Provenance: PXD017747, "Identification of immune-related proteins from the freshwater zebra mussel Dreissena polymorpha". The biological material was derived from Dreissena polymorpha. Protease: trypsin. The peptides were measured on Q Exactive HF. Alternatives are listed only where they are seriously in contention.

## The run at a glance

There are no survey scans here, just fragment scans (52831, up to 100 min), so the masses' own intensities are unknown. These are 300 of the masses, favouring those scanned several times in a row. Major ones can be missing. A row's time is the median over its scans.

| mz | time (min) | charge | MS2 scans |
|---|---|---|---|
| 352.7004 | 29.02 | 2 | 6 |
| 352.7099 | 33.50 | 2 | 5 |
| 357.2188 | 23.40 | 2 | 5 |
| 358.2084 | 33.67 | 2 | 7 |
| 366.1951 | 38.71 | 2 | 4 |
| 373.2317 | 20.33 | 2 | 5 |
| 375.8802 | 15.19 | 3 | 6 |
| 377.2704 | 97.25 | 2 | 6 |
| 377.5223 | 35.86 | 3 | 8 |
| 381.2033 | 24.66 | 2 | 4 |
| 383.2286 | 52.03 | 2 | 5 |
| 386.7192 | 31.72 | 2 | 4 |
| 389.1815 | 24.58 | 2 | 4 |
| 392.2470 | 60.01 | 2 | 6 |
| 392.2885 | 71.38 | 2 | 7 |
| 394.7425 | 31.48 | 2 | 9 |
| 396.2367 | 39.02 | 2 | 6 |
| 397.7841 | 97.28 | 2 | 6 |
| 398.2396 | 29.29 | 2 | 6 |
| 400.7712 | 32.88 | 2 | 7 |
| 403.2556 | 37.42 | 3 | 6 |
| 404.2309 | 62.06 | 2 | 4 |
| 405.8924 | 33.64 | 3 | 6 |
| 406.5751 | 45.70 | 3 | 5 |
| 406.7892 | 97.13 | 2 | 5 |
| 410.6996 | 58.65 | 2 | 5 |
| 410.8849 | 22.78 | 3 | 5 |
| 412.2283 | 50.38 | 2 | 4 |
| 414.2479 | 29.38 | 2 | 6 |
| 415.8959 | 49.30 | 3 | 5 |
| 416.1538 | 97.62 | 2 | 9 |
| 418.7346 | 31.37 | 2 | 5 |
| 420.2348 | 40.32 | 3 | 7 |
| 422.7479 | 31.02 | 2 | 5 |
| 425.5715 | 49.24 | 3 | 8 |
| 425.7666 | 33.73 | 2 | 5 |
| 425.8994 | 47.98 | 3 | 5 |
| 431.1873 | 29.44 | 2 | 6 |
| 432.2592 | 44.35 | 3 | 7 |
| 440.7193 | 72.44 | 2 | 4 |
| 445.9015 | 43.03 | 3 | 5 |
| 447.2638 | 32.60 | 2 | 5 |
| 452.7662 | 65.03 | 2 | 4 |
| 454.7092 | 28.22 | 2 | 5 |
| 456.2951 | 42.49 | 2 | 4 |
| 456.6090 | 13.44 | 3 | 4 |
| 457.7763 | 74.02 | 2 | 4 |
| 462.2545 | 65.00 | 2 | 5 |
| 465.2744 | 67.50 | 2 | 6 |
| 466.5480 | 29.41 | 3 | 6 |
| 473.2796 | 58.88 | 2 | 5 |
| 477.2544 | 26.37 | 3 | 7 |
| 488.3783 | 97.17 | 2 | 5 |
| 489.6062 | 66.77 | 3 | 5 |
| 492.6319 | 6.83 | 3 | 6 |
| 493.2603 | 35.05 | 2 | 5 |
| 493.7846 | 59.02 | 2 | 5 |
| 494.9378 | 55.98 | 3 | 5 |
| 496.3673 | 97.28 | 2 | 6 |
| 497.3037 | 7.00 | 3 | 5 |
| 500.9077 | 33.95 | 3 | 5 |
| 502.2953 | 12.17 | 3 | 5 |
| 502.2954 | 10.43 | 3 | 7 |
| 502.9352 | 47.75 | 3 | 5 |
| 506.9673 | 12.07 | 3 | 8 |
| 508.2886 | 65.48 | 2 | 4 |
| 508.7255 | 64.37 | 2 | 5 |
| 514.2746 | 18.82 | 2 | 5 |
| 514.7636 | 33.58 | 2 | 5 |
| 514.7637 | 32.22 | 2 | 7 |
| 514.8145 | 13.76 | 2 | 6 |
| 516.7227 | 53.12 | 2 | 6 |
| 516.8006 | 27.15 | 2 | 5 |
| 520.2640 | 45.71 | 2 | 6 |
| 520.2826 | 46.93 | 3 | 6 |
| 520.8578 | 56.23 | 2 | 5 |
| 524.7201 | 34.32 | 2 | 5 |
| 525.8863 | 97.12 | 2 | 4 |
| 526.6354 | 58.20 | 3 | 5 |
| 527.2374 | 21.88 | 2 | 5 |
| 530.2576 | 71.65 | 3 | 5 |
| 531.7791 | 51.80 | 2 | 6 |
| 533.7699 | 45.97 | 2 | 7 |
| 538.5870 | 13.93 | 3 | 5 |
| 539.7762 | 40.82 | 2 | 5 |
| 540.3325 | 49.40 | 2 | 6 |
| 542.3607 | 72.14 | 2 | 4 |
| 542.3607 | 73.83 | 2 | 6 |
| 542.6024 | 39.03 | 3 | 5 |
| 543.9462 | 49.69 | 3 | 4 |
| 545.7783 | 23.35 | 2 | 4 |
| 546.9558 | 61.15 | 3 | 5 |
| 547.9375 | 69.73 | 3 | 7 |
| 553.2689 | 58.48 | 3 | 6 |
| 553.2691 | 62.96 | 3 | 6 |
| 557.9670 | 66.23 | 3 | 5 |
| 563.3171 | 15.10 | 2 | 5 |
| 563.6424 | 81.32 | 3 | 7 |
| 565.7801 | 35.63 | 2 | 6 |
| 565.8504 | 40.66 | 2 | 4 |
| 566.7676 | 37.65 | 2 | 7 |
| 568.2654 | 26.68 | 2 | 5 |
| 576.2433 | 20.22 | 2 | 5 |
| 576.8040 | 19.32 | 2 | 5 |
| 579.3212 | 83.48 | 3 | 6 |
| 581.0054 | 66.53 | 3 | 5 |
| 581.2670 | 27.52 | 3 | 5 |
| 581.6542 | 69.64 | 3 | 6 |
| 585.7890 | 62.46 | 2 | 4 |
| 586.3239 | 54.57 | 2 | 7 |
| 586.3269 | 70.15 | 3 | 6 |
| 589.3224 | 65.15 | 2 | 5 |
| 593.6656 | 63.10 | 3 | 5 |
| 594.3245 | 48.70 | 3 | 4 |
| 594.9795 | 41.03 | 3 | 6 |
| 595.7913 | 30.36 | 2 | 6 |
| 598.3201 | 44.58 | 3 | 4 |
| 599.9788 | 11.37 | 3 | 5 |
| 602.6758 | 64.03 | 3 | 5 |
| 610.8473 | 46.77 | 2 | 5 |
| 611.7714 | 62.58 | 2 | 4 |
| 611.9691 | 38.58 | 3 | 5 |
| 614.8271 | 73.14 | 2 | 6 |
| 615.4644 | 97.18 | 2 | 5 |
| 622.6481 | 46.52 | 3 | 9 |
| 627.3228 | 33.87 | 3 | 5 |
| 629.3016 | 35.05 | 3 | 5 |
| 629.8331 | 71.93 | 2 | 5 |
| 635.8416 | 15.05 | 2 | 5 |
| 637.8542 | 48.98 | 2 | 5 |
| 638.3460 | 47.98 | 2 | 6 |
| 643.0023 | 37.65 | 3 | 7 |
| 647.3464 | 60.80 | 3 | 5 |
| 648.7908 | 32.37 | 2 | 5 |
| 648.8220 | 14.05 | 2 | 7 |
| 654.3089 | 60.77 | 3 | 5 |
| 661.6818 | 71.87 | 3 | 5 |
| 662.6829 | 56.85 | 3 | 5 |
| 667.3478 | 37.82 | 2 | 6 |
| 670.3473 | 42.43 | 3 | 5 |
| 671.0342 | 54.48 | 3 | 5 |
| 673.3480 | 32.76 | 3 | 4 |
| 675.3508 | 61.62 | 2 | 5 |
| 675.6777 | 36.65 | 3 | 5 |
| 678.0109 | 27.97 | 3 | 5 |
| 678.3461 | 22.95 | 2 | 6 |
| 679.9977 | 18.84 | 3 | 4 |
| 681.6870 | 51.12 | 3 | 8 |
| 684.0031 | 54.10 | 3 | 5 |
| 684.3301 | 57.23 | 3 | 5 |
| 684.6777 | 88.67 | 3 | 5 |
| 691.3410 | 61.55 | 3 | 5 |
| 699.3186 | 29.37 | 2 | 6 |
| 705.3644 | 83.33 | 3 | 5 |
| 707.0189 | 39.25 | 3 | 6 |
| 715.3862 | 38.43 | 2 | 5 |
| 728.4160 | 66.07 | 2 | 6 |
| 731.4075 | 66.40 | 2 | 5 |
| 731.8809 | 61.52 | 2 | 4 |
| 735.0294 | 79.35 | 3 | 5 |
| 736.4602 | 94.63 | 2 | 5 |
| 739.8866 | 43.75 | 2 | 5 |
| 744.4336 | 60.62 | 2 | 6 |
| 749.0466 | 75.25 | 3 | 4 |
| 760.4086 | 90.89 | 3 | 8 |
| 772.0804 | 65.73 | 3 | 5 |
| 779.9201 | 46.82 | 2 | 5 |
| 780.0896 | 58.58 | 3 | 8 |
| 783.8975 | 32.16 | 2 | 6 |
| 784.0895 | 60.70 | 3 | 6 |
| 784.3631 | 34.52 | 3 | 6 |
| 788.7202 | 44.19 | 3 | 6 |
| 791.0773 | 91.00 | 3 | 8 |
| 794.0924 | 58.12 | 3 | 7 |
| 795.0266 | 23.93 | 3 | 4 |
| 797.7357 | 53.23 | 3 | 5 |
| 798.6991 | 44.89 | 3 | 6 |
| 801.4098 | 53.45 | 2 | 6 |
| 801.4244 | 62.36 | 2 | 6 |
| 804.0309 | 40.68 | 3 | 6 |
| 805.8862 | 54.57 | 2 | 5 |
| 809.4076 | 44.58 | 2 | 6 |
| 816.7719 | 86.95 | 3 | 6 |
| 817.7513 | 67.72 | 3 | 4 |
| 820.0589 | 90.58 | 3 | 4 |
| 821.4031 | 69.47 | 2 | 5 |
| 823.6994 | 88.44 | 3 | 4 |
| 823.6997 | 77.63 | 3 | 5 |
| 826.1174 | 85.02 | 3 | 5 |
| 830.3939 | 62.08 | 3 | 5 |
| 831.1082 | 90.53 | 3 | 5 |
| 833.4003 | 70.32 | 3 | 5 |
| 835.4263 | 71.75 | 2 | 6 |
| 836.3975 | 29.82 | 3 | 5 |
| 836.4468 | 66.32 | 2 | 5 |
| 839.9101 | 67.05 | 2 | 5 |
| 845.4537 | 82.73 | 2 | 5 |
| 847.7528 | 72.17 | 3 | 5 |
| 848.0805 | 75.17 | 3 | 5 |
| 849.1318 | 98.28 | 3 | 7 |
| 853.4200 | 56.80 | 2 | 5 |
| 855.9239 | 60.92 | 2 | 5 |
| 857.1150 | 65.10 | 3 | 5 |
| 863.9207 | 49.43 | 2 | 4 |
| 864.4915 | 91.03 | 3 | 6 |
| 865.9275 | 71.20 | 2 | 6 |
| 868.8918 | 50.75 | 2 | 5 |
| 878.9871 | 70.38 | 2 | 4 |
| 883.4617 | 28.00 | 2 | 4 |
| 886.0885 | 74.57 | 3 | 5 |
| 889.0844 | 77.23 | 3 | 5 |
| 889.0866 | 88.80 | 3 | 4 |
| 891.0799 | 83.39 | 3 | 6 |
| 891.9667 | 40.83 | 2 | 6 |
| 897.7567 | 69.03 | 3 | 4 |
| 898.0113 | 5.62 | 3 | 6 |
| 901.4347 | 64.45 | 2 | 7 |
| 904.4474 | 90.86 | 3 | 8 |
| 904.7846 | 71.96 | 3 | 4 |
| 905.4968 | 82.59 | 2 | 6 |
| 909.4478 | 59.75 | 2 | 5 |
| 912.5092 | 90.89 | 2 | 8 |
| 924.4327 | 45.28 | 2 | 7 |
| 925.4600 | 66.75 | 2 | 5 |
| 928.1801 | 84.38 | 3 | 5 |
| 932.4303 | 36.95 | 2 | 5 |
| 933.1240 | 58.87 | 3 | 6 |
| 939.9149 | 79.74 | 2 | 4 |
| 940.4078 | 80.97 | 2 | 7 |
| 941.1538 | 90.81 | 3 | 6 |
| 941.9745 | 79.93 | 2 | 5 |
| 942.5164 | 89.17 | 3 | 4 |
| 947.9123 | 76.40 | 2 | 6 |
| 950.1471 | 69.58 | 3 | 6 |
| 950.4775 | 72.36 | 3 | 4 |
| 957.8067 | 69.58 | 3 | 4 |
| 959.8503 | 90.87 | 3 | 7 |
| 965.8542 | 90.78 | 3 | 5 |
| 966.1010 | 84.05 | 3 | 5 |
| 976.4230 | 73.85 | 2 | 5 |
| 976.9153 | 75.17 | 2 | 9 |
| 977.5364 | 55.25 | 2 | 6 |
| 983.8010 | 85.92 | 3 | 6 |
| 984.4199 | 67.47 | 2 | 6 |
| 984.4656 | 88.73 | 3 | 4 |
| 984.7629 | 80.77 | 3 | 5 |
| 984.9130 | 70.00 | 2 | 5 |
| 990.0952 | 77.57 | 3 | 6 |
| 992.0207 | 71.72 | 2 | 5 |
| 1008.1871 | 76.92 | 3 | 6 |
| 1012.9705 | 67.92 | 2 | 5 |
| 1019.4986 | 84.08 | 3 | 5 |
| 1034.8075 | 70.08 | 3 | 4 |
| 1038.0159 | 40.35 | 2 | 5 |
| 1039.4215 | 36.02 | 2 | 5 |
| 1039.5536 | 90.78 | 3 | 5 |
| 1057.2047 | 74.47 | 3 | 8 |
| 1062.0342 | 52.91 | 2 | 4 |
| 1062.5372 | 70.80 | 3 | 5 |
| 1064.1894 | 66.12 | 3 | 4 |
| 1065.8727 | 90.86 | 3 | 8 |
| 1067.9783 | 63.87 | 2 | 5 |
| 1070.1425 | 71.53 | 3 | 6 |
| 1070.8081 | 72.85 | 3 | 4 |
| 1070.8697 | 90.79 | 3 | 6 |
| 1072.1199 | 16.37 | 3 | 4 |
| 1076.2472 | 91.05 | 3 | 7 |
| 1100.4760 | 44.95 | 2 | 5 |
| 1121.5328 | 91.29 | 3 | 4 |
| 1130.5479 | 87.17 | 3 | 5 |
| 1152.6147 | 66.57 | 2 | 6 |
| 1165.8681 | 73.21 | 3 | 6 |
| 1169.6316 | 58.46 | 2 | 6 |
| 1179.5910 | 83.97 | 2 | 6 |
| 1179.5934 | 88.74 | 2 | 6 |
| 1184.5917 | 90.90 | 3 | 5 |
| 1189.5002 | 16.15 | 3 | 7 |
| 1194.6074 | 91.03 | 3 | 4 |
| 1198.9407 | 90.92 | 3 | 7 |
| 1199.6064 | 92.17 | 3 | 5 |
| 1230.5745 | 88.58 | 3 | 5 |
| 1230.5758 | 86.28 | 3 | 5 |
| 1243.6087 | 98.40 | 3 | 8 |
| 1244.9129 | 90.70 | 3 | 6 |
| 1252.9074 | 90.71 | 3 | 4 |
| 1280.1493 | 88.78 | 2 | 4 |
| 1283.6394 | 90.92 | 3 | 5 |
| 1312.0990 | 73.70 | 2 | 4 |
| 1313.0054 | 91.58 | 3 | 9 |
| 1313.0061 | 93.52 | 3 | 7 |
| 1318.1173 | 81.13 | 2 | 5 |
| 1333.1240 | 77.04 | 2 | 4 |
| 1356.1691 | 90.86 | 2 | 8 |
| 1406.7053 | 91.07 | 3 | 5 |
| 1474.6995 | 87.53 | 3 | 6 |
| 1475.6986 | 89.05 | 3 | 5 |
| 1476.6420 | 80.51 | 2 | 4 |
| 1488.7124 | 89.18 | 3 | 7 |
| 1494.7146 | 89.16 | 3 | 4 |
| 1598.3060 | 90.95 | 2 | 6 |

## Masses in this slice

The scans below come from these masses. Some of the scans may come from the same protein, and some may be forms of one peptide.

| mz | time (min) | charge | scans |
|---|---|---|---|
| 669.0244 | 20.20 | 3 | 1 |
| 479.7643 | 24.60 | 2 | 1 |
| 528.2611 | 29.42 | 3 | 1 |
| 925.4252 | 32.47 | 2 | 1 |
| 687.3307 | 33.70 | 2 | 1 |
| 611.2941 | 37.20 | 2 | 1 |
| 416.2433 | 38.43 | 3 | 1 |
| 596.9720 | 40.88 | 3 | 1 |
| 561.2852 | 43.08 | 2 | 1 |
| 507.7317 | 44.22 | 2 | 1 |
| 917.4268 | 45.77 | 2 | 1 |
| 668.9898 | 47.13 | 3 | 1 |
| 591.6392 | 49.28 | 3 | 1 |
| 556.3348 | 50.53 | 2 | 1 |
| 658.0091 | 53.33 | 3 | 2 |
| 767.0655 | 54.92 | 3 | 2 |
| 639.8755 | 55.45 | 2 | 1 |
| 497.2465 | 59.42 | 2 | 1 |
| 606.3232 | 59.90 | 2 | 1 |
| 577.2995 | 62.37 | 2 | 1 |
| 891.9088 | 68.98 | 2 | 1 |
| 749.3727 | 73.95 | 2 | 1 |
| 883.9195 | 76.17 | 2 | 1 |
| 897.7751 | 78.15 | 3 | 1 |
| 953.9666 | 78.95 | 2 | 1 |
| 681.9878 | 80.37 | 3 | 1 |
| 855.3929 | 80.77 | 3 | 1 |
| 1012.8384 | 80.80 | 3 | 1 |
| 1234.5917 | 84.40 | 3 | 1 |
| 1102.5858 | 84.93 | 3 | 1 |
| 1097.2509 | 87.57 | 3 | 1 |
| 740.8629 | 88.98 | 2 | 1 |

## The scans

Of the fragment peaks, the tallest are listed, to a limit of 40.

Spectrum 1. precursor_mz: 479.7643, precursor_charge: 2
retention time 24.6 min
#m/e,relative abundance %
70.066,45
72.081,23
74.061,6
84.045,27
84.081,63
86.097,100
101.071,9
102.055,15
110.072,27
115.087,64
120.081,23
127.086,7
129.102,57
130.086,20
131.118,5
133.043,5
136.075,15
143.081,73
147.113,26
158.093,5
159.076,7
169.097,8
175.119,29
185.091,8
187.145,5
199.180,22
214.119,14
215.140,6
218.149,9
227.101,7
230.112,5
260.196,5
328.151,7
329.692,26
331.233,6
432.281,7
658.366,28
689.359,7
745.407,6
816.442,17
Ion assignments: 70.066 Imm-P, 74.061 Imm-T, 84.045 Imm-E-H2O, 84.081 Imm-K-NH3, 86.097 Imm-L/I, 102.055 Imm-E, 115.087 a2, 129.102 y1-H2O, 130.086 y1-NH3, 143.081 b2, 147.113 y1, 159.076 int AS, 185.091 int SP, 187.145 int TL-CO, 214.119 b3, 215.140 int TL, 218.149 y2, 227.101 int PE, 230.112 int AAS, 328.151 int PET, 329.692 y6²⁺, 331.233 y3, 432.281 y4, 745.407 y7, 816.442 y8
Peptide candidates:
1) AAASPETLAK | 99%

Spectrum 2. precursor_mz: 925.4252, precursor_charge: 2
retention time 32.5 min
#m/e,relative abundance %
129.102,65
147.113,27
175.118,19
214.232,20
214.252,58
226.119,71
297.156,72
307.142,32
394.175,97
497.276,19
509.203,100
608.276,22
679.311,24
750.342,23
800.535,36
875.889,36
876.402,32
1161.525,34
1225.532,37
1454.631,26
Ion assignments: 129.102 y1-H2O, 147.113 y1, 226.119 int PQ, 297.156 int PQA, 307.142 y2, 394.175 y3, 497.276 b5, 509.203 y4, 608.276 y5, 679.311 y6, 750.342 y7, 875.889 y16²⁺, 1161.525 y11-CH4SO, 1225.532 y11, 1454.631 y13
Peptide candidates:
1) VPQATQAEM[+15.9949]QAAVDSC[+57.0215]K | 99%

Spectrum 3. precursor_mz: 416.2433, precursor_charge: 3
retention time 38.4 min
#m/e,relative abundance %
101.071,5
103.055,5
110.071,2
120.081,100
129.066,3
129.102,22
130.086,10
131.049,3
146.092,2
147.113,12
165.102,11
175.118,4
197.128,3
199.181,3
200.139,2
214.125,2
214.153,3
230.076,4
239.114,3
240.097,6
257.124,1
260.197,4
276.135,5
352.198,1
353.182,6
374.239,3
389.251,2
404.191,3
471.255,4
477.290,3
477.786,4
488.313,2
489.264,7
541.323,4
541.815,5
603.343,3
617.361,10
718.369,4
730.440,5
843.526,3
Ion assignments: 101.071 Imm-Q, 120.081 Imm-F, 129.102 y1-H2O, 130.086 y1-NH3, 147.113 y1, 230.076 int DN, 257.124 int QQ, 260.197 y2, 276.135 b2, 374.239 y3, 404.191 b3, 471.255 y4-H2O, 477.290 y8-H2O²⁺, 477.786 y8-NH3²⁺, 489.264 y4, 541.323 y9-H2O²⁺, 541.815 y9-NH3²⁺, 617.361 y5, 730.440 y6, 843.526 y7
Peptide candidates:
1) FQQLIKDNIK | 99%

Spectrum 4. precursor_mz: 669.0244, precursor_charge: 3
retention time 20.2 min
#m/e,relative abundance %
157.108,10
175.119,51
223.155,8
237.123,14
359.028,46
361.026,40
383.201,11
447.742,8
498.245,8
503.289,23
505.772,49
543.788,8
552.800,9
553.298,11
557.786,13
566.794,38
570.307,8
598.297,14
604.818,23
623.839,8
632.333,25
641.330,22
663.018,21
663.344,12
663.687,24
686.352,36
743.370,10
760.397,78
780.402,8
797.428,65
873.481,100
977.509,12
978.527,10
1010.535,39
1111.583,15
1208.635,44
Ion assignments: 157.108 y1-H2O, 175.119 y1, 383.201 b3, 447.742 b9²⁺, 503.289 y4, 505.772 y8²⁺, 557.786 b11-H2O²⁺, 566.794 b11²⁺, 598.297 b6, 604.818 y10²⁺, 632.333 y5, 663.018 precursor-H2O³⁺, 663.344 precursor-NH3³⁺, 743.370 y6-NH3, 760.397 y6, 780.402 b8-NH3, 797.428 b8, 873.481 y7, 977.509 b10-H2O, 1010.535 y8, 1111.583 y9, 1208.635 y10
Peptide candidates:
1) RPEGSAAKPTHLQEQLSR | 99%

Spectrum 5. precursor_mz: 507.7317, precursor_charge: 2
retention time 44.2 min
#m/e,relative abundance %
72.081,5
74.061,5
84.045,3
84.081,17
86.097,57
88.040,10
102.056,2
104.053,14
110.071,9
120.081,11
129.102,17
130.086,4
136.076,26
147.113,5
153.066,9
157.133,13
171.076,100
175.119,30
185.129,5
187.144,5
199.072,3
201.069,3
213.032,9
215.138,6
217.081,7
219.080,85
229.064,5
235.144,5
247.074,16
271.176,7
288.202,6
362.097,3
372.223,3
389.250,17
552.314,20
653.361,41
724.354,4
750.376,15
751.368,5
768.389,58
Ion assignments: 74.061 Imm-T, 86.097 Imm-L/I, 88.040 a1, 104.053 Imm-M, 136.076 Imm-Y, 175.119 y1, 187.144 int TI-CO, 199.072 int DT-H2O, 215.138 int TI, 217.081 int DT, 219.080 a2, 229.064 b2-H2O, 247.074 b2, 271.176 y2-NH3, 288.202 y2, 362.097 b3, 372.223 y3-NH3, 389.250 y3, 552.314 y4, 653.361 y5, 750.376 y6-H2O, 751.368 y6-NH3, 768.389 y6
Peptide candidates:
1) DMDTYTIR | 99%

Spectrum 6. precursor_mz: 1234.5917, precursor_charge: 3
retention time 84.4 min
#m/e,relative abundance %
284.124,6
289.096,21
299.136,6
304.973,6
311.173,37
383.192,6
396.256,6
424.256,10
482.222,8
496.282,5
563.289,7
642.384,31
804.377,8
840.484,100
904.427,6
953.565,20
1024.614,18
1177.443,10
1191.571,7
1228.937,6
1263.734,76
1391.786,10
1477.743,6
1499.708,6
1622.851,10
Ion assignments: 284.124 int PAD, 289.096 int C[+57.0215]AG, 299.136 a2, 311.173 int APAA, 383.192 int PADV, 424.256 int PAAAI, 482.222 int PTPAD, 642.384 y6, 840.484 y8, 953.565 y9, 1024.614 y10, 1177.443 b10, 1263.734 y13, 1391.786 y15, 1622.851 y17
Peptide candidates:
1) YYADENGYNSPGSLFC[+57.0215]AAVC[+57.0215]AGAPAAAIPTPADVIK | 60%

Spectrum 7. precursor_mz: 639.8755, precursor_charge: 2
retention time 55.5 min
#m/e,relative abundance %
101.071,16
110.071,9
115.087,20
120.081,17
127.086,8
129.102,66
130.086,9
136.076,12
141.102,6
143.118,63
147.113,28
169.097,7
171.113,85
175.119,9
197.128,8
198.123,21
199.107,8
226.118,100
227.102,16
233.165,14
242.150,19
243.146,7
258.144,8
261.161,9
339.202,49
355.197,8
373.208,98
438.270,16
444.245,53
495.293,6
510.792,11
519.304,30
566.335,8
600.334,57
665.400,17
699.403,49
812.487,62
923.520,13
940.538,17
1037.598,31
Ion assignments: 101.071 Imm-Q, 129.102 y1-H2O, 130.086 y1-NH3, 141.102 int AP-CO, 143.118 a2, 147.113 y1, 169.097 int AP, 171.113 b2, 198.123 int PQ-CO, 199.107 int PE-CO, 226.118 int PQ, 227.102 int PE, 242.150 b3, 258.144 y2-H2O, 339.202 b4, 355.197 y3-H2O, 373.208 y3, 438.270 int PQLV, 444.245 y4, 495.293 int PQLVG, 510.792 y10-NH3²⁺, 519.304 y10²⁺, 600.334 y6, 699.403 y7, 812.487 y8, 923.520 y9-NH3, 940.538 y9, 1037.598 y10
Peptide candidates:
1) GLAPQLVGVAPEK | 99%

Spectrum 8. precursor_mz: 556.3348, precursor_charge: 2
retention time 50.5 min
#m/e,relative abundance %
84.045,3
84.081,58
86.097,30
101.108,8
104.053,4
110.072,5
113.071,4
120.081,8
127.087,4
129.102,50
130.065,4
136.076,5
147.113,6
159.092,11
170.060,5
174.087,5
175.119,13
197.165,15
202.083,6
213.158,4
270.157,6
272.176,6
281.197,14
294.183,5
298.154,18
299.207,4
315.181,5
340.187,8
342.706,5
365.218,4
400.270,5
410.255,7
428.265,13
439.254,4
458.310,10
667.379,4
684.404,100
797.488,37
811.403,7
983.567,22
Ion assignments: 84.045 Imm-E-H2O, 84.081 Imm-K-NH3, 86.097 Imm-L/I, 101.108 a1, 159.092 Imm-W, 175.119 y1, 213.158 int LV, 294.183 y5²⁺, 298.154 b2-NH3, 315.181 b2, 340.187 int IPE, 342.706 y6²⁺, 400.270 a3, 410.255 b3-H2O, 428.265 b3, 439.254 int PELV, 458.310 y4, 667.379 y6-NH3, 684.404 y6, 797.488 y7, 983.567 y8
Peptide candidates:
1) KWIPELVAR | 99%

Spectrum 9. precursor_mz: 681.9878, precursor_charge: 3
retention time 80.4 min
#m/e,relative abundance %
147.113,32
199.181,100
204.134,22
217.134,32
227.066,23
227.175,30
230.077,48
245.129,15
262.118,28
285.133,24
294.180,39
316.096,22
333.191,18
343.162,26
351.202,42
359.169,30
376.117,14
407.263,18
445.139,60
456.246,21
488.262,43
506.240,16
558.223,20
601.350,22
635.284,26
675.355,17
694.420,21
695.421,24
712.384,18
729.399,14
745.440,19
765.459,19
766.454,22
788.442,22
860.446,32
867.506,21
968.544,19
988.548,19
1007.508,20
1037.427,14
Ion assignments: 147.113 y1, 204.134 y2, 333.191 y3-H2O, 351.202 y3, 359.169 int PFN, 488.262 y4, 506.240 int PFNF, 601.350 y5, 635.284 int PFNFE, 712.384 y6-NH3, 729.399 y6, 860.446 y7, 1007.508 y8
Peptide candidates:
1) IPFNFEC[+57.0215]EFMQLHFGK | 99%

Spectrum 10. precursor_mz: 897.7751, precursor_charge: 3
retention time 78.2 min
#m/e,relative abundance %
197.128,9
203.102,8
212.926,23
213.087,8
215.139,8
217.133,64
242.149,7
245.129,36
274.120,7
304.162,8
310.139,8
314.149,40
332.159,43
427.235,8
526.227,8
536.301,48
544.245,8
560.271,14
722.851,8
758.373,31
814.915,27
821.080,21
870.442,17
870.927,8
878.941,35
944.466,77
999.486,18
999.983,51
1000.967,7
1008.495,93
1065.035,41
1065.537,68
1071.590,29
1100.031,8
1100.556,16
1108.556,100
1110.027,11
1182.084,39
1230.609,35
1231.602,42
Ion assignments: 203.102 a2, 213.087 b2-H2O, 217.133 int PF-CO, 242.149 int IQ, 245.129 int PF, 304.162 y2, 310.139 b3-H2O, 314.149 int PFS-H2O, 332.159 int PFS, 536.301 y9²⁺, 544.245 b5-H2O, 560.271 y5, 722.851 y12²⁺, 758.373 y13²⁺, 814.915 y14²⁺, 870.442 y15-NH3²⁺, 878.941 y15²⁺, 944.466 y16²⁺, 999.486 y17-H2O²⁺, 999.983 y17-NH3²⁺, 1008.495 y17²⁺, 1065.035 y18²⁺, 1065.537 y18²⁺ M+1, 1071.590 y9, 1100.031 y19-NH3²⁺, 1108.556 y19²⁺, 1182.084 y20²⁺, 1230.609 y21²⁺
Peptide candidates:
1) ETPFSIQMQIAEEDLRLEQGAER isolated at M+1 | 99%

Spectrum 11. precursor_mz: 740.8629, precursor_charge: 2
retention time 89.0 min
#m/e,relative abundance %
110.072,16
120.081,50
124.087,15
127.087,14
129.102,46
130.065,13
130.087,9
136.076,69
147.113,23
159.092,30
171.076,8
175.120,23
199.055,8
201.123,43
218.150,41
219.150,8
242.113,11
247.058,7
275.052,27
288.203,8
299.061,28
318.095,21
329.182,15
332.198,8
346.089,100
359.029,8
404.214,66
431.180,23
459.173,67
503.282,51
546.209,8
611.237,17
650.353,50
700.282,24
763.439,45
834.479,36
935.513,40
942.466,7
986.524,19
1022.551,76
Ion assignments: 120.081 Imm-F, 129.102 y1-H2O, 130.087 y1-NH3, 147.113 y1, 201.123 y2-NH3, 218.150 y2, 219.150 y2 M+1, 247.058 a2, 275.052 b2, 318.095 a3, 329.182 y3-H2O, 332.198 int ALF, 346.089 b3, 404.214 y4, 431.180 a4, 459.173 b4, 503.282 y5, 546.209 b5, 650.353 y6, 700.282 b7-H2O, 763.439 y7, 834.479 y8, 935.513 y9, 1022.551 y10
Peptide candidates:
1) C[+39.9949]MALSTALFVGEAK | 75%

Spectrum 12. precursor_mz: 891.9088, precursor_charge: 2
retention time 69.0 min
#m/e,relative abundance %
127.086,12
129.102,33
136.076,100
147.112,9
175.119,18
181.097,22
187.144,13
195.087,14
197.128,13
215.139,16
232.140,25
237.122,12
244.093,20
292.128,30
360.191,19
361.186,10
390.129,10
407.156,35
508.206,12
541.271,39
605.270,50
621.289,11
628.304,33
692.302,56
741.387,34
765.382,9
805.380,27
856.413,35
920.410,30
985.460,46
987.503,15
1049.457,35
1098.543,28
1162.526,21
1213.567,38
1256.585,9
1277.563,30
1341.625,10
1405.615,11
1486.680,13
Ion assignments: 136.076 Imm-Y, 175.119 y1, 187.144 a2, 197.128 b2-H2O, 215.139 b2, 232.140 y2, 244.093 int QD, 292.128 int YQ, 360.191 b3-H2O, 361.186 y3, 407.156 int YQD, 508.206 int TYQD, 541.271 y5-CH4SO, 605.270 y5, 621.289 b5, 628.304 y6-CH4SO, 692.302 y6, 741.387 y7-CH4SO, 805.380 y7, 856.413 y8-CH4SO, 920.410 y8, 985.460 y9-CH4SO, 1049.457 y9, 1098.543 y10-CH4SO, 1162.526 y10, 1213.567 y11-CH4SO, 1277.563 y11, 1341.625 y12-CH4SO, 1405.615 y12
Peptide candidates:
1) LTYQDLEDLSPM[+15.9949]EGR | 90%

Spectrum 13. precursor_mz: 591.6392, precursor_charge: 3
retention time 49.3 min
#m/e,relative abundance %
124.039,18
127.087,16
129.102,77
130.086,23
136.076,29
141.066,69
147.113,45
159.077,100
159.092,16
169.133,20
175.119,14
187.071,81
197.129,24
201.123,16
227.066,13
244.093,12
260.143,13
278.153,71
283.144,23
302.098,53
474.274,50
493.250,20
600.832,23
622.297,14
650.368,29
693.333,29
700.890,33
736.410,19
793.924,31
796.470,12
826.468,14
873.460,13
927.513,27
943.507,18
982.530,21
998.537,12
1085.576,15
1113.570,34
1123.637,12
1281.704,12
Ion assignments: 129.102 y1-H2O, 130.086 y1-NH3, 147.113 y1, 159.077 a2, 169.133 int PV-CO, 187.071 b2, 197.129 int PV, 201.123 int TV, 260.143 y2-H2O, 278.153 y2, 302.098 b3, 474.274 y4, 600.832 y11²⁺, 650.368 y12²⁺, 700.890 y13²⁺, 736.410 y14²⁺, 793.924 y15²⁺, 943.507 y9, 1281.704 y12-H2O
Peptide candidates:
1) GEDATVTRPAVAMPVMK | 99%

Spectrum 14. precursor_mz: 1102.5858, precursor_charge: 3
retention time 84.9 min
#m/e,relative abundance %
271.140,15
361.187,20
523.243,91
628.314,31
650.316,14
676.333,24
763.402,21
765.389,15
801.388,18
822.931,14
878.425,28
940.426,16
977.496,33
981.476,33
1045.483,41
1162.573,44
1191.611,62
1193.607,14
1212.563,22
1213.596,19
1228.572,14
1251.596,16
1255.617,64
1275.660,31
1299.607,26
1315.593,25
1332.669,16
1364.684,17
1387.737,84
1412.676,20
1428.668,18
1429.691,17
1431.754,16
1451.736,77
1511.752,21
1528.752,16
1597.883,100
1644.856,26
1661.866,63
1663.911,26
Ion assignments: 271.140 int GVN, 523.243 y9²⁺, 628.314 y11²⁺, 650.316 b5, 763.402 b6, 801.388 y7, 822.931 b15²⁺, 878.425 b7, 977.496 b8, 981.476 y9-CH4SO, 1045.483 y9, 1162.573 b10, 1191.611 y11-CH4SO, 1255.617 y11, 1275.660 b11, 1332.669 b12, 1387.737 y13-CH4SO, 1431.754 b13, 1451.736 y13, 1528.752 b14-NH3, 1597.883 y15-CH4SO, 1644.856 b15, 1661.866 y15
Peptide candidates:
1) KYTQEIDVGQIGVNVPIPVPLPM[+15.9949]FSFTGSR | 90%
Further peaks fit a co-eluting peptide: DLYANVVLSGGTTM[+15.9949]FSGIADR, 2+, precursor 1102.04. Ions: 361.187 y3, 676.333 b6, 765.389 y7, 1228.572 y12, 1315.593 y13

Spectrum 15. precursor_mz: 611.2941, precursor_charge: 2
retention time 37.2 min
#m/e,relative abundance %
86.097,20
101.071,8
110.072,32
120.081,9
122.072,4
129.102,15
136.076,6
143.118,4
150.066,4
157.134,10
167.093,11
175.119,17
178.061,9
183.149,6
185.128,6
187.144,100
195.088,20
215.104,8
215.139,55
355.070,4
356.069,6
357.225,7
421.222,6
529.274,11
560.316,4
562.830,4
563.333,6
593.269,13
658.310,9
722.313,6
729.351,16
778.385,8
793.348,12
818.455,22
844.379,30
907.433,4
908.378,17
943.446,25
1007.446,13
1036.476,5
Ion assignments: 86.097 Imm-L/I, 175.119 y1, 187.144 a2, 215.104 int VD, 215.139 b2, 357.225 y3-CH4SO, 421.222 y3, 529.274 y5-CH4SO, 593.269 y5, 658.310 y6-CH4SO, 722.313 y6, 729.351 y7-CH4SO, 793.348 y7, 844.379 y8-CH4SO, 908.378 y8, 943.446 y9-CH4SO, 1007.446 y9
Peptide candidates:
1) TLVDAEGDVM[+15.9949]R | 99%

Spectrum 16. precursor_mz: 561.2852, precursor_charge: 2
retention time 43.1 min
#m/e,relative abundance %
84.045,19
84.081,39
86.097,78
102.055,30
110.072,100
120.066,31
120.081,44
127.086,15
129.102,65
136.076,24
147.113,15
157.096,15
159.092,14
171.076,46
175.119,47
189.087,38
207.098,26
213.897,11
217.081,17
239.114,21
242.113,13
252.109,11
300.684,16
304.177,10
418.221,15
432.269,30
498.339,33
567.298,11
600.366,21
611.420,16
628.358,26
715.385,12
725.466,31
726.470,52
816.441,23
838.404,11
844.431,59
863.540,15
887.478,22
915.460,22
Ion assignments: 84.045 Imm-E-H2O, 86.097 Imm-L/I, 102.055 y1-H2O, 120.066 y1, 120.081 Imm-F, 189.087 y2-H2O, 207.098 y2, 304.177 b2, 418.221 b3, 600.366 a5, 628.358 b5, 715.385 b6, 816.441 a7, 844.431 b7, 887.478 a8, 915.460 b8
Peptide candidates:
1) FRNPISEAST | 99%

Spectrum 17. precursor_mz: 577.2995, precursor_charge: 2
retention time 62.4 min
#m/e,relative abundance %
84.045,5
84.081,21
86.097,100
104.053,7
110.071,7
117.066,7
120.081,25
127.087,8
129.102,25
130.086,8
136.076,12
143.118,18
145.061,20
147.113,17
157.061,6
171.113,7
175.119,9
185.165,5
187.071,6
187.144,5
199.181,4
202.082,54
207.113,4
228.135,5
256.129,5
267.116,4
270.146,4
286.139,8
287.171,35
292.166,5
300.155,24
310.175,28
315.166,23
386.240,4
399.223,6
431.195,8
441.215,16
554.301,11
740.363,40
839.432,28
Ion assignments: 84.045 Imm-E-H2O, 84.081 Imm-K-NH3, 86.097 Imm-L/I, 104.053 Imm-M, 117.066 a2, 129.102 y1-H2O, 130.086 y1-NH3, 136.076 Imm-Y, 143.118 int GL-CO, 145.061 b2, 147.113 y1, 171.113 int GL, 187.071 int GE, 202.082 b3, 228.135 int GGL, 286.139 int VGE, 287.171 a4, 292.166 y2-H2O, 300.155 int GEL, 310.175 y2, 315.166 b4, 399.223 int LVGE, 431.195 int GELM, 441.215 y3, 554.301 y4, 740.363 y6, 839.432 y7
Peptide candidates:
1) SGGLVGELMYK | 99%

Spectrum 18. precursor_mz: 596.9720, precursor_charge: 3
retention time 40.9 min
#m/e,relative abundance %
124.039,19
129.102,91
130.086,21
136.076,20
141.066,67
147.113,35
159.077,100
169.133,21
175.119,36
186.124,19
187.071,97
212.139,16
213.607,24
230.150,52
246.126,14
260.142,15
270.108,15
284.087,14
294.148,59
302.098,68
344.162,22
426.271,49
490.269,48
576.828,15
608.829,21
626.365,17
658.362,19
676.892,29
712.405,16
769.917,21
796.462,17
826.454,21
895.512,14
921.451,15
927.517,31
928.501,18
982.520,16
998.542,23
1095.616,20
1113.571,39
Relative to scan 13, the neutral mass is about 16.00 Da heavier. Shared peaks include scan 13's b2, b3 and y1. Moved by the same mass, divided by the ion's charge: that scan's y2 to 294.148, y4 to 490.269, y11²⁺ to 608.829, y12²⁺ to 658.362.
Ion assignments: 129.102 y1-H2O, 130.086 y1-NH3, 147.113 y1, 159.077 a2, 187.071 b2, 230.150 y2-CH4SO, 284.087 b3-H2O, 294.148 y2, 302.098 b3, 344.162 int PVM[+15.9949], 426.271 y4-CH4SO, 490.269 y4, 576.828 y11-CH4SO²⁺, 608.829 y11²⁺, 626.365 y12-CH4SO²⁺, 658.362 y12²⁺, 895.512 y9-CH4SO
Peptide candidates:
1) GEDATVTRPAVAMPVM[+15.9949]K | 90%

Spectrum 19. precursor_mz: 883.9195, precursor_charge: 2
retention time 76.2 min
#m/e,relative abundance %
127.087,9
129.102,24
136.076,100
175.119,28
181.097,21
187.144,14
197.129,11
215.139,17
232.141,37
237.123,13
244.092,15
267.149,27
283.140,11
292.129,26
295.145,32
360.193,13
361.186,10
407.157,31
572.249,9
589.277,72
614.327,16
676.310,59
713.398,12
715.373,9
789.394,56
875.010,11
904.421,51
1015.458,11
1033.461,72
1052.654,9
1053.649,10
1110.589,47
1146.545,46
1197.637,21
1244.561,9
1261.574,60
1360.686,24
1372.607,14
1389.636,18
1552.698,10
Relative to scan 12, this peptide measures about 15.98 Da lighter. The peaks in common include that scan's b2, y1, y2 and y3. Moved by the same mass: that scan's y5 to 589.277, y6 to 676.310, y7 to 789.394, y8 to 904.421, y9 to 1033.461.
Ion assignments: 136.076 Imm-Y, 175.119 y1, 187.144 a2, 197.129 b2-H2O, 215.139 b2, 232.141 y2, 244.092 int QD, 292.129 int YQ, 360.193 b3-H2O, 361.186 y3, 407.157 int YQD, 572.249 y5-NH3, 589.277 y5, 676.310 y6, 789.394 y7, 904.421 y8, 1015.458 y9-H2O, 1033.461 y9, 1146.545 y10, 1261.574 y11, 1372.607 y12-NH3, 1389.636 y12, 1552.698 y13
Peptide candidates:
1) LTYQDLEDLSPMEGR | 99%

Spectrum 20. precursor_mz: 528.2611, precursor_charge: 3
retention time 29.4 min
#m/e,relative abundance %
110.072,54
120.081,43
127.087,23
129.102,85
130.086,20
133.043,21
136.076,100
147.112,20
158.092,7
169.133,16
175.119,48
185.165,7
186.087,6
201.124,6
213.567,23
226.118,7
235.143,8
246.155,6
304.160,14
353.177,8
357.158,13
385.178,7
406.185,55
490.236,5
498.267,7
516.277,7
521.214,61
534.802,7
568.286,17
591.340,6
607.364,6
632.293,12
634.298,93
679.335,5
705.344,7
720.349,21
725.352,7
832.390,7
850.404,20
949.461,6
Ion assignments: 133.043 Imm-C(cam), 136.076 Imm-Y, 158.092 y1-NH3, 175.119 y1, 186.087 int GQ, 246.155 y2, 406.185 y3, 498.267 b5-H2O, 516.277 b5, 521.214 y4, 634.298 y5, 679.335 b6, 832.390 b8-H2O, 850.404 b8, 949.461 b9
Peptide candidates:
1) KGQTTYNGVIDC[+57.0215]AR | 99%

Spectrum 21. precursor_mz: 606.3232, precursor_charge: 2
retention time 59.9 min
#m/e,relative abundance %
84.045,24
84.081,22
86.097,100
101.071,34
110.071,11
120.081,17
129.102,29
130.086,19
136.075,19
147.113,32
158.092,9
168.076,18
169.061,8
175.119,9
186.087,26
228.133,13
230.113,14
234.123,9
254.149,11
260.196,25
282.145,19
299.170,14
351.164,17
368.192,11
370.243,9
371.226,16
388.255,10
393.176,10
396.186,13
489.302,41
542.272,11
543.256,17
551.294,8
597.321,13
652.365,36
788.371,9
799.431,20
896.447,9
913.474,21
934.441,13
Ion assignments: 84.045 Imm-Q-NH3, 84.081 Imm-K-NH3, 86.097 Imm-L/I, 101.071 a1, 120.081 Imm-F, 129.102 y1-H2O, 130.086 y1-NH3, 136.075 Imm-Y, 147.113 y1, 158.092 a2, 168.076 b2-H2O, 169.061 b2-NH3, 186.087 b2, 228.133 int LN, 230.113 int TQ, 260.196 y2, 282.145 b3-NH3, 299.170 b3, 370.243 y3-H2O, 371.226 y3-NH3, 388.255 y3, 393.176 int YTQ, 396.186 b4-NH3, 489.302 y4, 542.272 b5-H2O, 543.256 b5-NH3, 597.321 precursor-H2O²⁺, 652.365 y5, 799.431 y6, 896.447 y7-NH3, 913.474 y7, 934.441 b8-H2O
Peptide candidates:
1) QGLNFYTQLK | 99%

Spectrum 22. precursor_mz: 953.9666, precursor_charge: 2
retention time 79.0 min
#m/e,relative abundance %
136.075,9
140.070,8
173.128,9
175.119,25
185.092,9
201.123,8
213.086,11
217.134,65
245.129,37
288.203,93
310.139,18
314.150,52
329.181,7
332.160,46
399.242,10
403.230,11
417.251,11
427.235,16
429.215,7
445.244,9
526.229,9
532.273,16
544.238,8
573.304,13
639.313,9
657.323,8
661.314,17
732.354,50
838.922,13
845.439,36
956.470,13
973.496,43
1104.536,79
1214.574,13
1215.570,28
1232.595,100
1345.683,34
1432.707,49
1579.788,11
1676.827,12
Ion assignments: 173.128 int SI-CO, 175.119 y1, 201.123 int SI, 213.086 b2-H2O, 217.134 int PF-CO, 245.129 int PF, 288.203 y2, 310.139 b3-H2O, 314.150 int PFS-H2O, 329.181 int SIQ, 332.160 int PFS, 403.230 y3, 445.244 int PFSI, 532.273 y4, 544.238 b5-H2O, 573.304 int PFSIQ, 657.323 b6-H2O, 661.314 y5, 732.354 y6, 838.922 y14²⁺, 845.439 y7, 956.470 y8-NH3, 973.496 y8, 1104.536 y9, 1214.574 y10-H2O, 1215.570 y10-NH3, 1232.595 y10, 1345.683 y11, 1432.707 y12, 1579.788 y13, 1676.827 y14
Peptide candidates:
1) ETPFSIQMQIAEEDLR | 99%

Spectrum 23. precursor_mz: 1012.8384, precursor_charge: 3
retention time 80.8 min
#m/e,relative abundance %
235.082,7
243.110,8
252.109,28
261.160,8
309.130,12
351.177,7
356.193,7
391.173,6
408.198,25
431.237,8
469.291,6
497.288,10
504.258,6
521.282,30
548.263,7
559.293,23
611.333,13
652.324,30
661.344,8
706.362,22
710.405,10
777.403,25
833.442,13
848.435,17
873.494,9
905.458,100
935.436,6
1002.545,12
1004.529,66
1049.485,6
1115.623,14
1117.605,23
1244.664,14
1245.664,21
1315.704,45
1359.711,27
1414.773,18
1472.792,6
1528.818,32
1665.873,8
Ion assignments: none made
Peptide candidates: none found

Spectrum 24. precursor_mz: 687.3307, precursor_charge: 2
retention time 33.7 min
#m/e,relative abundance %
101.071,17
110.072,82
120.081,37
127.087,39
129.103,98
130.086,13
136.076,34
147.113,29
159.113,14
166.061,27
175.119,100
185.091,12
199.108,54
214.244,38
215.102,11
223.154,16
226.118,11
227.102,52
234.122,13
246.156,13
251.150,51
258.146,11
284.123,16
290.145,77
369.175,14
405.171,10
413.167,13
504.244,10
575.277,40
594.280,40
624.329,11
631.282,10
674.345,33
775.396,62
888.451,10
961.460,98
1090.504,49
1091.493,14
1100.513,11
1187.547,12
Ion assignments: 159.113 a2, 175.119 y1, 185.091 int SP, 199.108 int PE-CO, 215.102 int VD, 227.102 int PE, 284.123 int PEG, 290.145 y2, 405.171 y3, 413.167 int PEGE, 504.244 y4, 575.277 y5, 594.280 y11²⁺, 674.345 y6, 775.396 y7, 961.460 y9, 1090.504 y10, 1187.547 y11
Peptide candidates:
1) VSPEGETVAVDDR | 75%

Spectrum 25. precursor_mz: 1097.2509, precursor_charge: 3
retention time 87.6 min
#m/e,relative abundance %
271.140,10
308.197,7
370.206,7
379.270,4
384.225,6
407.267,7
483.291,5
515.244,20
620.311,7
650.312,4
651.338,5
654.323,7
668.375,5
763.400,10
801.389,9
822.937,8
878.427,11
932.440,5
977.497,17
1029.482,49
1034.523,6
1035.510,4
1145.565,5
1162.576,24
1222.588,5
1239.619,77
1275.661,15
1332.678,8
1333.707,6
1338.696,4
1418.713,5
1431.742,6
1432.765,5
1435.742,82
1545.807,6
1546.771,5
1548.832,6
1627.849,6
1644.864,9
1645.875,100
Compared with scan 14, this peptide measures about 16.00 Da lighter. The peaks in common include that scan's b8, b10, b11, b12, b13, b15, b15²⁺ and y7. Moved by the same mass, divided by the ion's charge: scan 14's y9 to 1029.482, y9²⁺ to 515.244, y11 to 1239.619, y11²⁺ to 620.311, y13 to 1435.742.
Ion assignments: 271.140 int GVN, 308.197 int PIP, 370.206 int GVNV, 384.225 int IGVN, 407.267 int VPIP, 515.244 y9²⁺, 620.311 y11²⁺, 650.312 b5, 654.323 y6, 763.400 b6, 801.389 y7, 822.937 b15²⁺, 878.427 b7, 932.440 y8, 977.497 b8, 1029.482 y9, 1034.523 b9, 1145.565 b10-NH3, 1162.576 b10, 1222.588 y11-NH3, 1239.619 y11, 1275.661 b11, 1332.678 b12, 1338.696 y12, 1418.713 y13-NH3, 1431.742 b13, 1435.742 y13, 1545.807 b14, 1548.832 y14, 1627.849 b15-NH3, 1644.864 b15, 1645.875 y15
Peptide candidates:
1) KYTQEIDVGQIGVNVPIPVPLPMFSFTGSR | 99%

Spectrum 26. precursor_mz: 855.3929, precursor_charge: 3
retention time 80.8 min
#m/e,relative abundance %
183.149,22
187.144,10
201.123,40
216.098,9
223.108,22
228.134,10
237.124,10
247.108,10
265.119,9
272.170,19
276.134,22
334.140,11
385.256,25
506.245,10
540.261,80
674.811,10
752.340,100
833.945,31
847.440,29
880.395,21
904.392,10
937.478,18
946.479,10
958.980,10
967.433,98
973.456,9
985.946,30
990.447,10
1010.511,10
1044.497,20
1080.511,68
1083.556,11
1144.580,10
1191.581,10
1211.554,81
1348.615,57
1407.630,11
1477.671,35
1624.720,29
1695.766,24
Ion assignments: 201.123 b2, 216.098 int SQ, 237.124 int YT-CO, 247.108 int YT-H2O, 265.119 int YT, 276.134 int FQ, 540.261 y4, 674.811 y11²⁺, 752.340 y6, 880.395 y7, 967.433 y8, 985.946 y16²⁺, 1080.511 y9, 1211.554 y10, 1348.615 y11, 1477.671 y12, 1624.720 y13, 1695.766 y14
Peptide candidates:
1) ISYTEFQAFEHMLSQPDAMYR | 99%

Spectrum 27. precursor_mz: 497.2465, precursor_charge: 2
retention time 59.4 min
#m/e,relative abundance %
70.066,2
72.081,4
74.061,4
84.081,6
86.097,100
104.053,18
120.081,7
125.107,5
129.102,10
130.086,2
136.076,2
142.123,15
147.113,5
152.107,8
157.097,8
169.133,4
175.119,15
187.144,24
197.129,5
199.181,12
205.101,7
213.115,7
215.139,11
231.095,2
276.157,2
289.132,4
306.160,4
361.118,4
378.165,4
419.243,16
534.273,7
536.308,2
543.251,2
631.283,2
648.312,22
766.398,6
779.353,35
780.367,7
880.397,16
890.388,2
Ion assignments: 74.061 Imm-T, 86.097 Imm-L/I, 104.053 Imm-M, 175.119 y1, 187.144 a2, 197.129 b2-H2O, 215.139 b2, 289.132 y2-NH3, 306.160 y2, 361.118 int MND, 419.243 y3, 534.273 y4, 631.283 y5-NH3, 648.312 y5, 779.353 y6, 880.397 y7
Peptide candidates:
1) LTMNDLMR | 99%

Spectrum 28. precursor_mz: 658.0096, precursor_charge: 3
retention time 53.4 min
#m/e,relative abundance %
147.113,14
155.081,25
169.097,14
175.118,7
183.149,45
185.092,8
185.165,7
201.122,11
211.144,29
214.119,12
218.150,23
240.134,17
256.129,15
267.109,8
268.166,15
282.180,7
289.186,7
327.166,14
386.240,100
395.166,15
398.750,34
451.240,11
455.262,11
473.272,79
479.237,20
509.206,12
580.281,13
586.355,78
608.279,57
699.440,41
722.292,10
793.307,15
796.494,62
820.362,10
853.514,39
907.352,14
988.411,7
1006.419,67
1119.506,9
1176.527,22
Ion assignments: 147.113 y1, 155.081 int GP, 169.097 int PA, 183.149 int PL-CO, 185.092 int SP, 201.122 y2-NH3, 211.144 int PL, 214.119 b2, 218.150 y2, 240.134 int PAA, 256.129 int SPA, 267.109 int HE, 268.166 int LGP, 289.186 y3, 327.166 int SPAA, 386.240 y4, 395.166 int AGHE, 398.750 y8²⁺, 451.240 a5, 455.262 y5-H2O, 473.272 y5, 479.237 b5, 580.281 a6, 586.355 y6, 608.279 b6, 699.440 y7, 796.494 y8, 820.362 b8, 853.514 y9, 988.411 b10-H2O, 1006.419 b10, 1119.506 b11, 1176.527 b12
Peptide candidates:
1) VNAGHEPDADLGPLISPAAK | 99%

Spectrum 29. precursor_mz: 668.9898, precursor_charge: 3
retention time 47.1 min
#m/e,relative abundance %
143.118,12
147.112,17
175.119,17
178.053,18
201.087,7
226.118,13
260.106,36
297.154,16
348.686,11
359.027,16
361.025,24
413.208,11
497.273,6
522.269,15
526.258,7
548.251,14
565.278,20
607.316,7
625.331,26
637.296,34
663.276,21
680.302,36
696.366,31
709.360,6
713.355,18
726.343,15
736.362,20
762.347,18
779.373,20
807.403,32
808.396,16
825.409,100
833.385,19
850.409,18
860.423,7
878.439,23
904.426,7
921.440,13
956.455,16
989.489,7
Ion assignments: 147.112 y1, 201.087 int AE, 226.118 int PQ, 260.106 int MQ, 297.154 int PQA, 497.273 b5, 526.258 int PQATQ, 548.251 y4-NH3, 565.278 y4, 607.316 b6-H2O, 625.331 b6, 663.276 y5-NH3, 680.302 y5, 696.366 b7, 762.347 y6-NH3, 779.373 y6, 807.403 b8-H2O, 825.409 b8, 833.385 y7-NH3, 850.409 y7, 904.426 y8-NH3, 921.440 y8, 956.455 b9
Peptide candidates:
1) VPQATQAEMQAAVDSC[+57.0215]K[+43.0058]K | 85%

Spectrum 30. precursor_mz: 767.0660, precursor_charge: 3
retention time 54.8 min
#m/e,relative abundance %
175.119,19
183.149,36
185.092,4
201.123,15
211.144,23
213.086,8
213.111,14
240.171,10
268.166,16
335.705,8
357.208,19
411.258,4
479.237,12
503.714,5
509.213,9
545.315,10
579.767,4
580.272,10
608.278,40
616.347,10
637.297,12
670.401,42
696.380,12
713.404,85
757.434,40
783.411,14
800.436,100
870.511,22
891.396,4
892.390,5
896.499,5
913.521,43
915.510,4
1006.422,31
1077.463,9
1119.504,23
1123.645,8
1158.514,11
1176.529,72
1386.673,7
Relative to scan 28, the neutral mass is about 327.17 Da heavier. Shared peaks include that scan's b5, b6, b10, b11 and b12. Shifted by that mass: that scan's y2 to 545.315 (y4 here), y3 to 616.347 (y5 here), y4 to 713.404 (y6 here), y5 to 800.436 (y7 here), y6 to 913.521 (y8 here).
Ion assignments: 175.119 y1, 183.149 int PL-CO, 185.092 int SP, 201.123 int IS, 211.144 int PL, 213.086 int PD, 268.166 int LGP, 357.208 y6²⁺, 411.258 int PLIS, 479.237 b5, 503.714 b10²⁺, 545.315 y4, 579.767 b12-H2O²⁺, 608.278 b6, 616.347 y5, 637.297 b13²⁺, 696.380 y6-NH3, 713.404 y6, 783.411 y7-NH3, 800.436 y7, 891.396 b9, 896.499 y8-NH3, 913.521 y8, 1006.422 b10, 1119.504 b11, 1158.514 b12-H2O, 1176.529 b12, 1386.673 b14
Peptide candidates:
1) VNAGHEPDADLGPLISPAAK[+43.0058]QR | 90%

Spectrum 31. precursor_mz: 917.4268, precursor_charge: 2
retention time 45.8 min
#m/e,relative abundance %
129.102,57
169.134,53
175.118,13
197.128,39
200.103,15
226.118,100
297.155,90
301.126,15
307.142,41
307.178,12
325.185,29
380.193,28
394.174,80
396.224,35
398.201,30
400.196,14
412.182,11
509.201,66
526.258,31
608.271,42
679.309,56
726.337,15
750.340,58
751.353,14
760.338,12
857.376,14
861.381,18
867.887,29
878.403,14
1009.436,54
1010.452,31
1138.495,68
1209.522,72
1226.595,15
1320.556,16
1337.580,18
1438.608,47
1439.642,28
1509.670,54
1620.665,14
Compared with scan 2, this peptide measures about 16.00 Da lighter. Shared peaks include scan 2's y2, y3, y4, y5, y6 and y7. Moved by the same mass, divided by the ion's charge: scan 2's y11 to 1209.522, y13 to 1438.608, y16²⁺ to 867.887.
Ion assignments: 129.102 y1-H2O, 169.134 a2, 197.128 b2, 200.103 int QA, 226.118 int PQ, 297.155 int PQA, 307.142 y2, 307.178 b3-H2O, 325.185 b3, 394.174 y3, 396.224 b4, 398.201 int PQAT, 509.201 y4, 526.258 int PQATQ, 608.271 y5, 679.309 y6, 750.340 y7, 861.381 y8-NH3, 867.887 y16²⁺, 878.403 y8, 1009.436 y9, 1138.495 y10, 1209.522 y11, 1226.595 b12, 1320.556 y12-NH3, 1337.580 y12, 1438.608 y13, 1509.670 y14
Peptide candidates:
1) VPQATQAEMQAAVDSC[+57.0215]K | 99%

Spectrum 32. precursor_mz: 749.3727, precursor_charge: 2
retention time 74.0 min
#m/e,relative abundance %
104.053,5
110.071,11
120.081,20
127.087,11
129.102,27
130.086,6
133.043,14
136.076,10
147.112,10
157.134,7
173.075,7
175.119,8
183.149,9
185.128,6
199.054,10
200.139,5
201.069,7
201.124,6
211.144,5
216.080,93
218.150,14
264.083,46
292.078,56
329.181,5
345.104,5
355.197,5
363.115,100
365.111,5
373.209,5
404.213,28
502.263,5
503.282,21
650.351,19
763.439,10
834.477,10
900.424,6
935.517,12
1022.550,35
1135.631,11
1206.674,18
Ion assignments: 104.053 Imm-M, 120.081 Imm-F, 129.102 y1-H2O, 130.086 y1-NH3, 133.043 a1, 147.112 y1, 157.134 int AL-CO, 185.128 int AL, 200.139 y2-H2O, 201.124 y2-NH3, 218.150 y2, 264.083 a2, 292.078 b2, 329.181 y3-H2O, 345.104 b3-H2O, 363.115 b3, 373.209 int ALST, 404.213 y4, 503.282 y5, 650.351 y6, 763.439 y7, 834.477 y8, 935.517 y9, 1022.550 y10, 1135.631 y11, 1206.674 y12
Peptide candidates:
1) C[+57.0215]MALSTALFVGEAK | 99%

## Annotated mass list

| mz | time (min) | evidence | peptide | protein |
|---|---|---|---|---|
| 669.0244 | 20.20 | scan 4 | RPEGSAAKPTHLQEQLSR | EF-hand domain-containing protein (A0A9D4RIF1) |
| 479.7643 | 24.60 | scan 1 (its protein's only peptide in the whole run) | AAASPETLAK | Uncharacterized protein (A0A9D4G744) (rests on one peptide) |
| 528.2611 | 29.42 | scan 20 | KGQTTYNGVIDC[+57.0215]AR | EF-hand domain-containing protein (A0A9D4RIF1) |
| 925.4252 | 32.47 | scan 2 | VPQATQAEM[+15.9949]QAAVDSC[+57.0215]K | methylmalonate-semialdehyde dehydrogenase (CoA acylating) (A0A9D4L5R8) |
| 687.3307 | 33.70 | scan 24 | VSPEGETVAVDDR (uncertain) | - |
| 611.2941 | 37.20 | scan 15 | TLVDAEGDVM[+15.9949]R | methylmalonate-semialdehyde dehydrogenase (CoA acylating) (A0A9D4L5R8) |
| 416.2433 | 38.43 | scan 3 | FQQLIKDNIK | methylmalonate-semialdehyde dehydrogenase (CoA acylating) (A0A9D4L5R8) |
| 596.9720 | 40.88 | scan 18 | GEDATVTRPAVAMPVM[+15.9949]K | methylmalonate-semialdehyde dehydrogenase (CoA acylating) (A0A9D4L5R8) |
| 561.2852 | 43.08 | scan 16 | FRNPISEAST | EF-hand domain-containing protein (A0A9D4RIF1) |
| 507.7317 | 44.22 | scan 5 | DMDTYTIR | methylmalonate-semialdehyde dehydrogenase (CoA acylating) (A0A9D4L5R8) |
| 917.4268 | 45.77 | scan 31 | VPQATQAEMQAAVDSC[+57.0215]K | methylmalonate-semialdehyde dehydrogenase (CoA acylating) (A0A9D4L5R8) |
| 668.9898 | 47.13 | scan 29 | VPQATQAEMQAAVDSC[+57.0215]K[+43.0058]K | methylmalonate-semialdehyde dehydrogenase (CoA acylating) (A0A9D4L5R8) |
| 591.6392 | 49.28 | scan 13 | GEDATVTRPAVAMPVMK | methylmalonate-semialdehyde dehydrogenase (CoA acylating) (A0A9D4L5R8) |
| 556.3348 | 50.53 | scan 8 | KWIPELVAR | methylmalonate-semialdehyde dehydrogenase (CoA acylating) (A0A9D4L5R8) |
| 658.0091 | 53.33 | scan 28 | VNAGHEPDADLGPLISPAAK | methylmalonate-semialdehyde dehydrogenase (CoA acylating) (A0A9D4L5R8) |
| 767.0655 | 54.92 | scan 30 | VNAGHEPDADLGPLISPAAK[+43.0058]QR | methylmalonate-semialdehyde dehydrogenase (CoA acylating) (A0A9D4L5R8) |
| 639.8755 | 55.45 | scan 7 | GLAPQLVGVAPEK | EF-hand domain-containing protein (A0A9D4RIF1) |
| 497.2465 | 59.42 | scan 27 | LTMNDLMR | EF-hand domain-containing protein (A0A9D4RIF1) |
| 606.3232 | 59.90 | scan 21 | QGLNFYTQLK | methylmalonate-semialdehyde dehydrogenase (CoA acylating) (A0A9D4L5R8) |
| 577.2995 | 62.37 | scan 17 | SGGLVGELMYK | EF-hand domain-containing protein (A0A9D4RIF1) |
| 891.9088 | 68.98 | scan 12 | LTYQDLEDLSPM[+15.9949]EGR | EF-hand domain-containing protein (A0A9D4RIF1) |
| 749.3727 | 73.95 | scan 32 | C[+57.0215]MALSTALFVGEAK | methylmalonate-semialdehyde dehydrogenase (CoA acylating) (A0A9D4L5R8) |
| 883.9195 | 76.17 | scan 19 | LTYQDLEDLSPMEGR | EF-hand domain-containing protein (A0A9D4RIF1) |
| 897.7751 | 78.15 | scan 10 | ETPFSIQMQIAEEDLRLEQGAER isolated at M+1 | EF-hand domain-containing protein (A0A9D4RIF1) |
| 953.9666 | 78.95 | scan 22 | ETPFSIQMQIAEEDLR | EF-hand domain-containing protein (A0A9D4RIF1) |
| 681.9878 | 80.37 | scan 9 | IPFNFEC[+57.0215]EFMQLHFGK | EF-hand domain-containing protein (A0A9D4RIF1) |
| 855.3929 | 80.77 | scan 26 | ISYTEFQAFEHMLSQPDAMYR | EF-hand domain-containing protein (A0A9D4RIF1) |
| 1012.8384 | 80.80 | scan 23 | unknown | - |
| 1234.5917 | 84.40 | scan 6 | YYADENGYNSPGSLFC[+57.0215]AAVC[+57.0215]AGAPAAAIPTPADVIK (uncertain) | EF-hand domain-containing protein (A0A9D4RIF1), if the peptide is right |
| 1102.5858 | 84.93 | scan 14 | KYTQEIDVGQIGVNVPIPVPLPM[+15.9949]FSFTGSR | methylmalonate-semialdehyde dehydrogenase (CoA acylating) (A0A9D4L5R8) |
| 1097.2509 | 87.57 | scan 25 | KYTQEIDVGQIGVNVPIPVPLPMFSFTGSR | methylmalonate-semialdehyde dehydrogenase (CoA acylating) (A0A9D4L5R8) |
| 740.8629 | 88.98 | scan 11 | C[+39.9949]MALSTALFVGEAK (uncertain) | methylmalonate-semialdehyde dehydrogenase (CoA acylating) (A0A9D4L5R8), if the peptide is right |

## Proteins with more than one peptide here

- Scans 2, 3, 5, 8, 13, 14, 15, 18, 21, 25, 28, 29, 30, 31 and 32: 12 peptides of methylmalonate-semialdehyde dehydrogenase (CoA acylating) (DPMN_094828, A0A9D4L5R8). These scans cover residues 59-76, 96-105, 118-128, 154-161, 305-327, 333-354, 447-476, 489-498 and 506-522 of its 522 residues. Scan 11 may belong here too.
- Scans 4, 7, 9, 10, 12, 16, 17, 19, 20, 22, 26 and 27: 11 peptides of EF-hand domain-containing protein (DPMN_031890, A0A9D4RIF1). These scans cover residues 98-118, 150-165, 317-354, 396-406, 427-439, 443-450, 589-602, 650-667 and 696-705 of its 705 residues. Scan 6 may belong here too.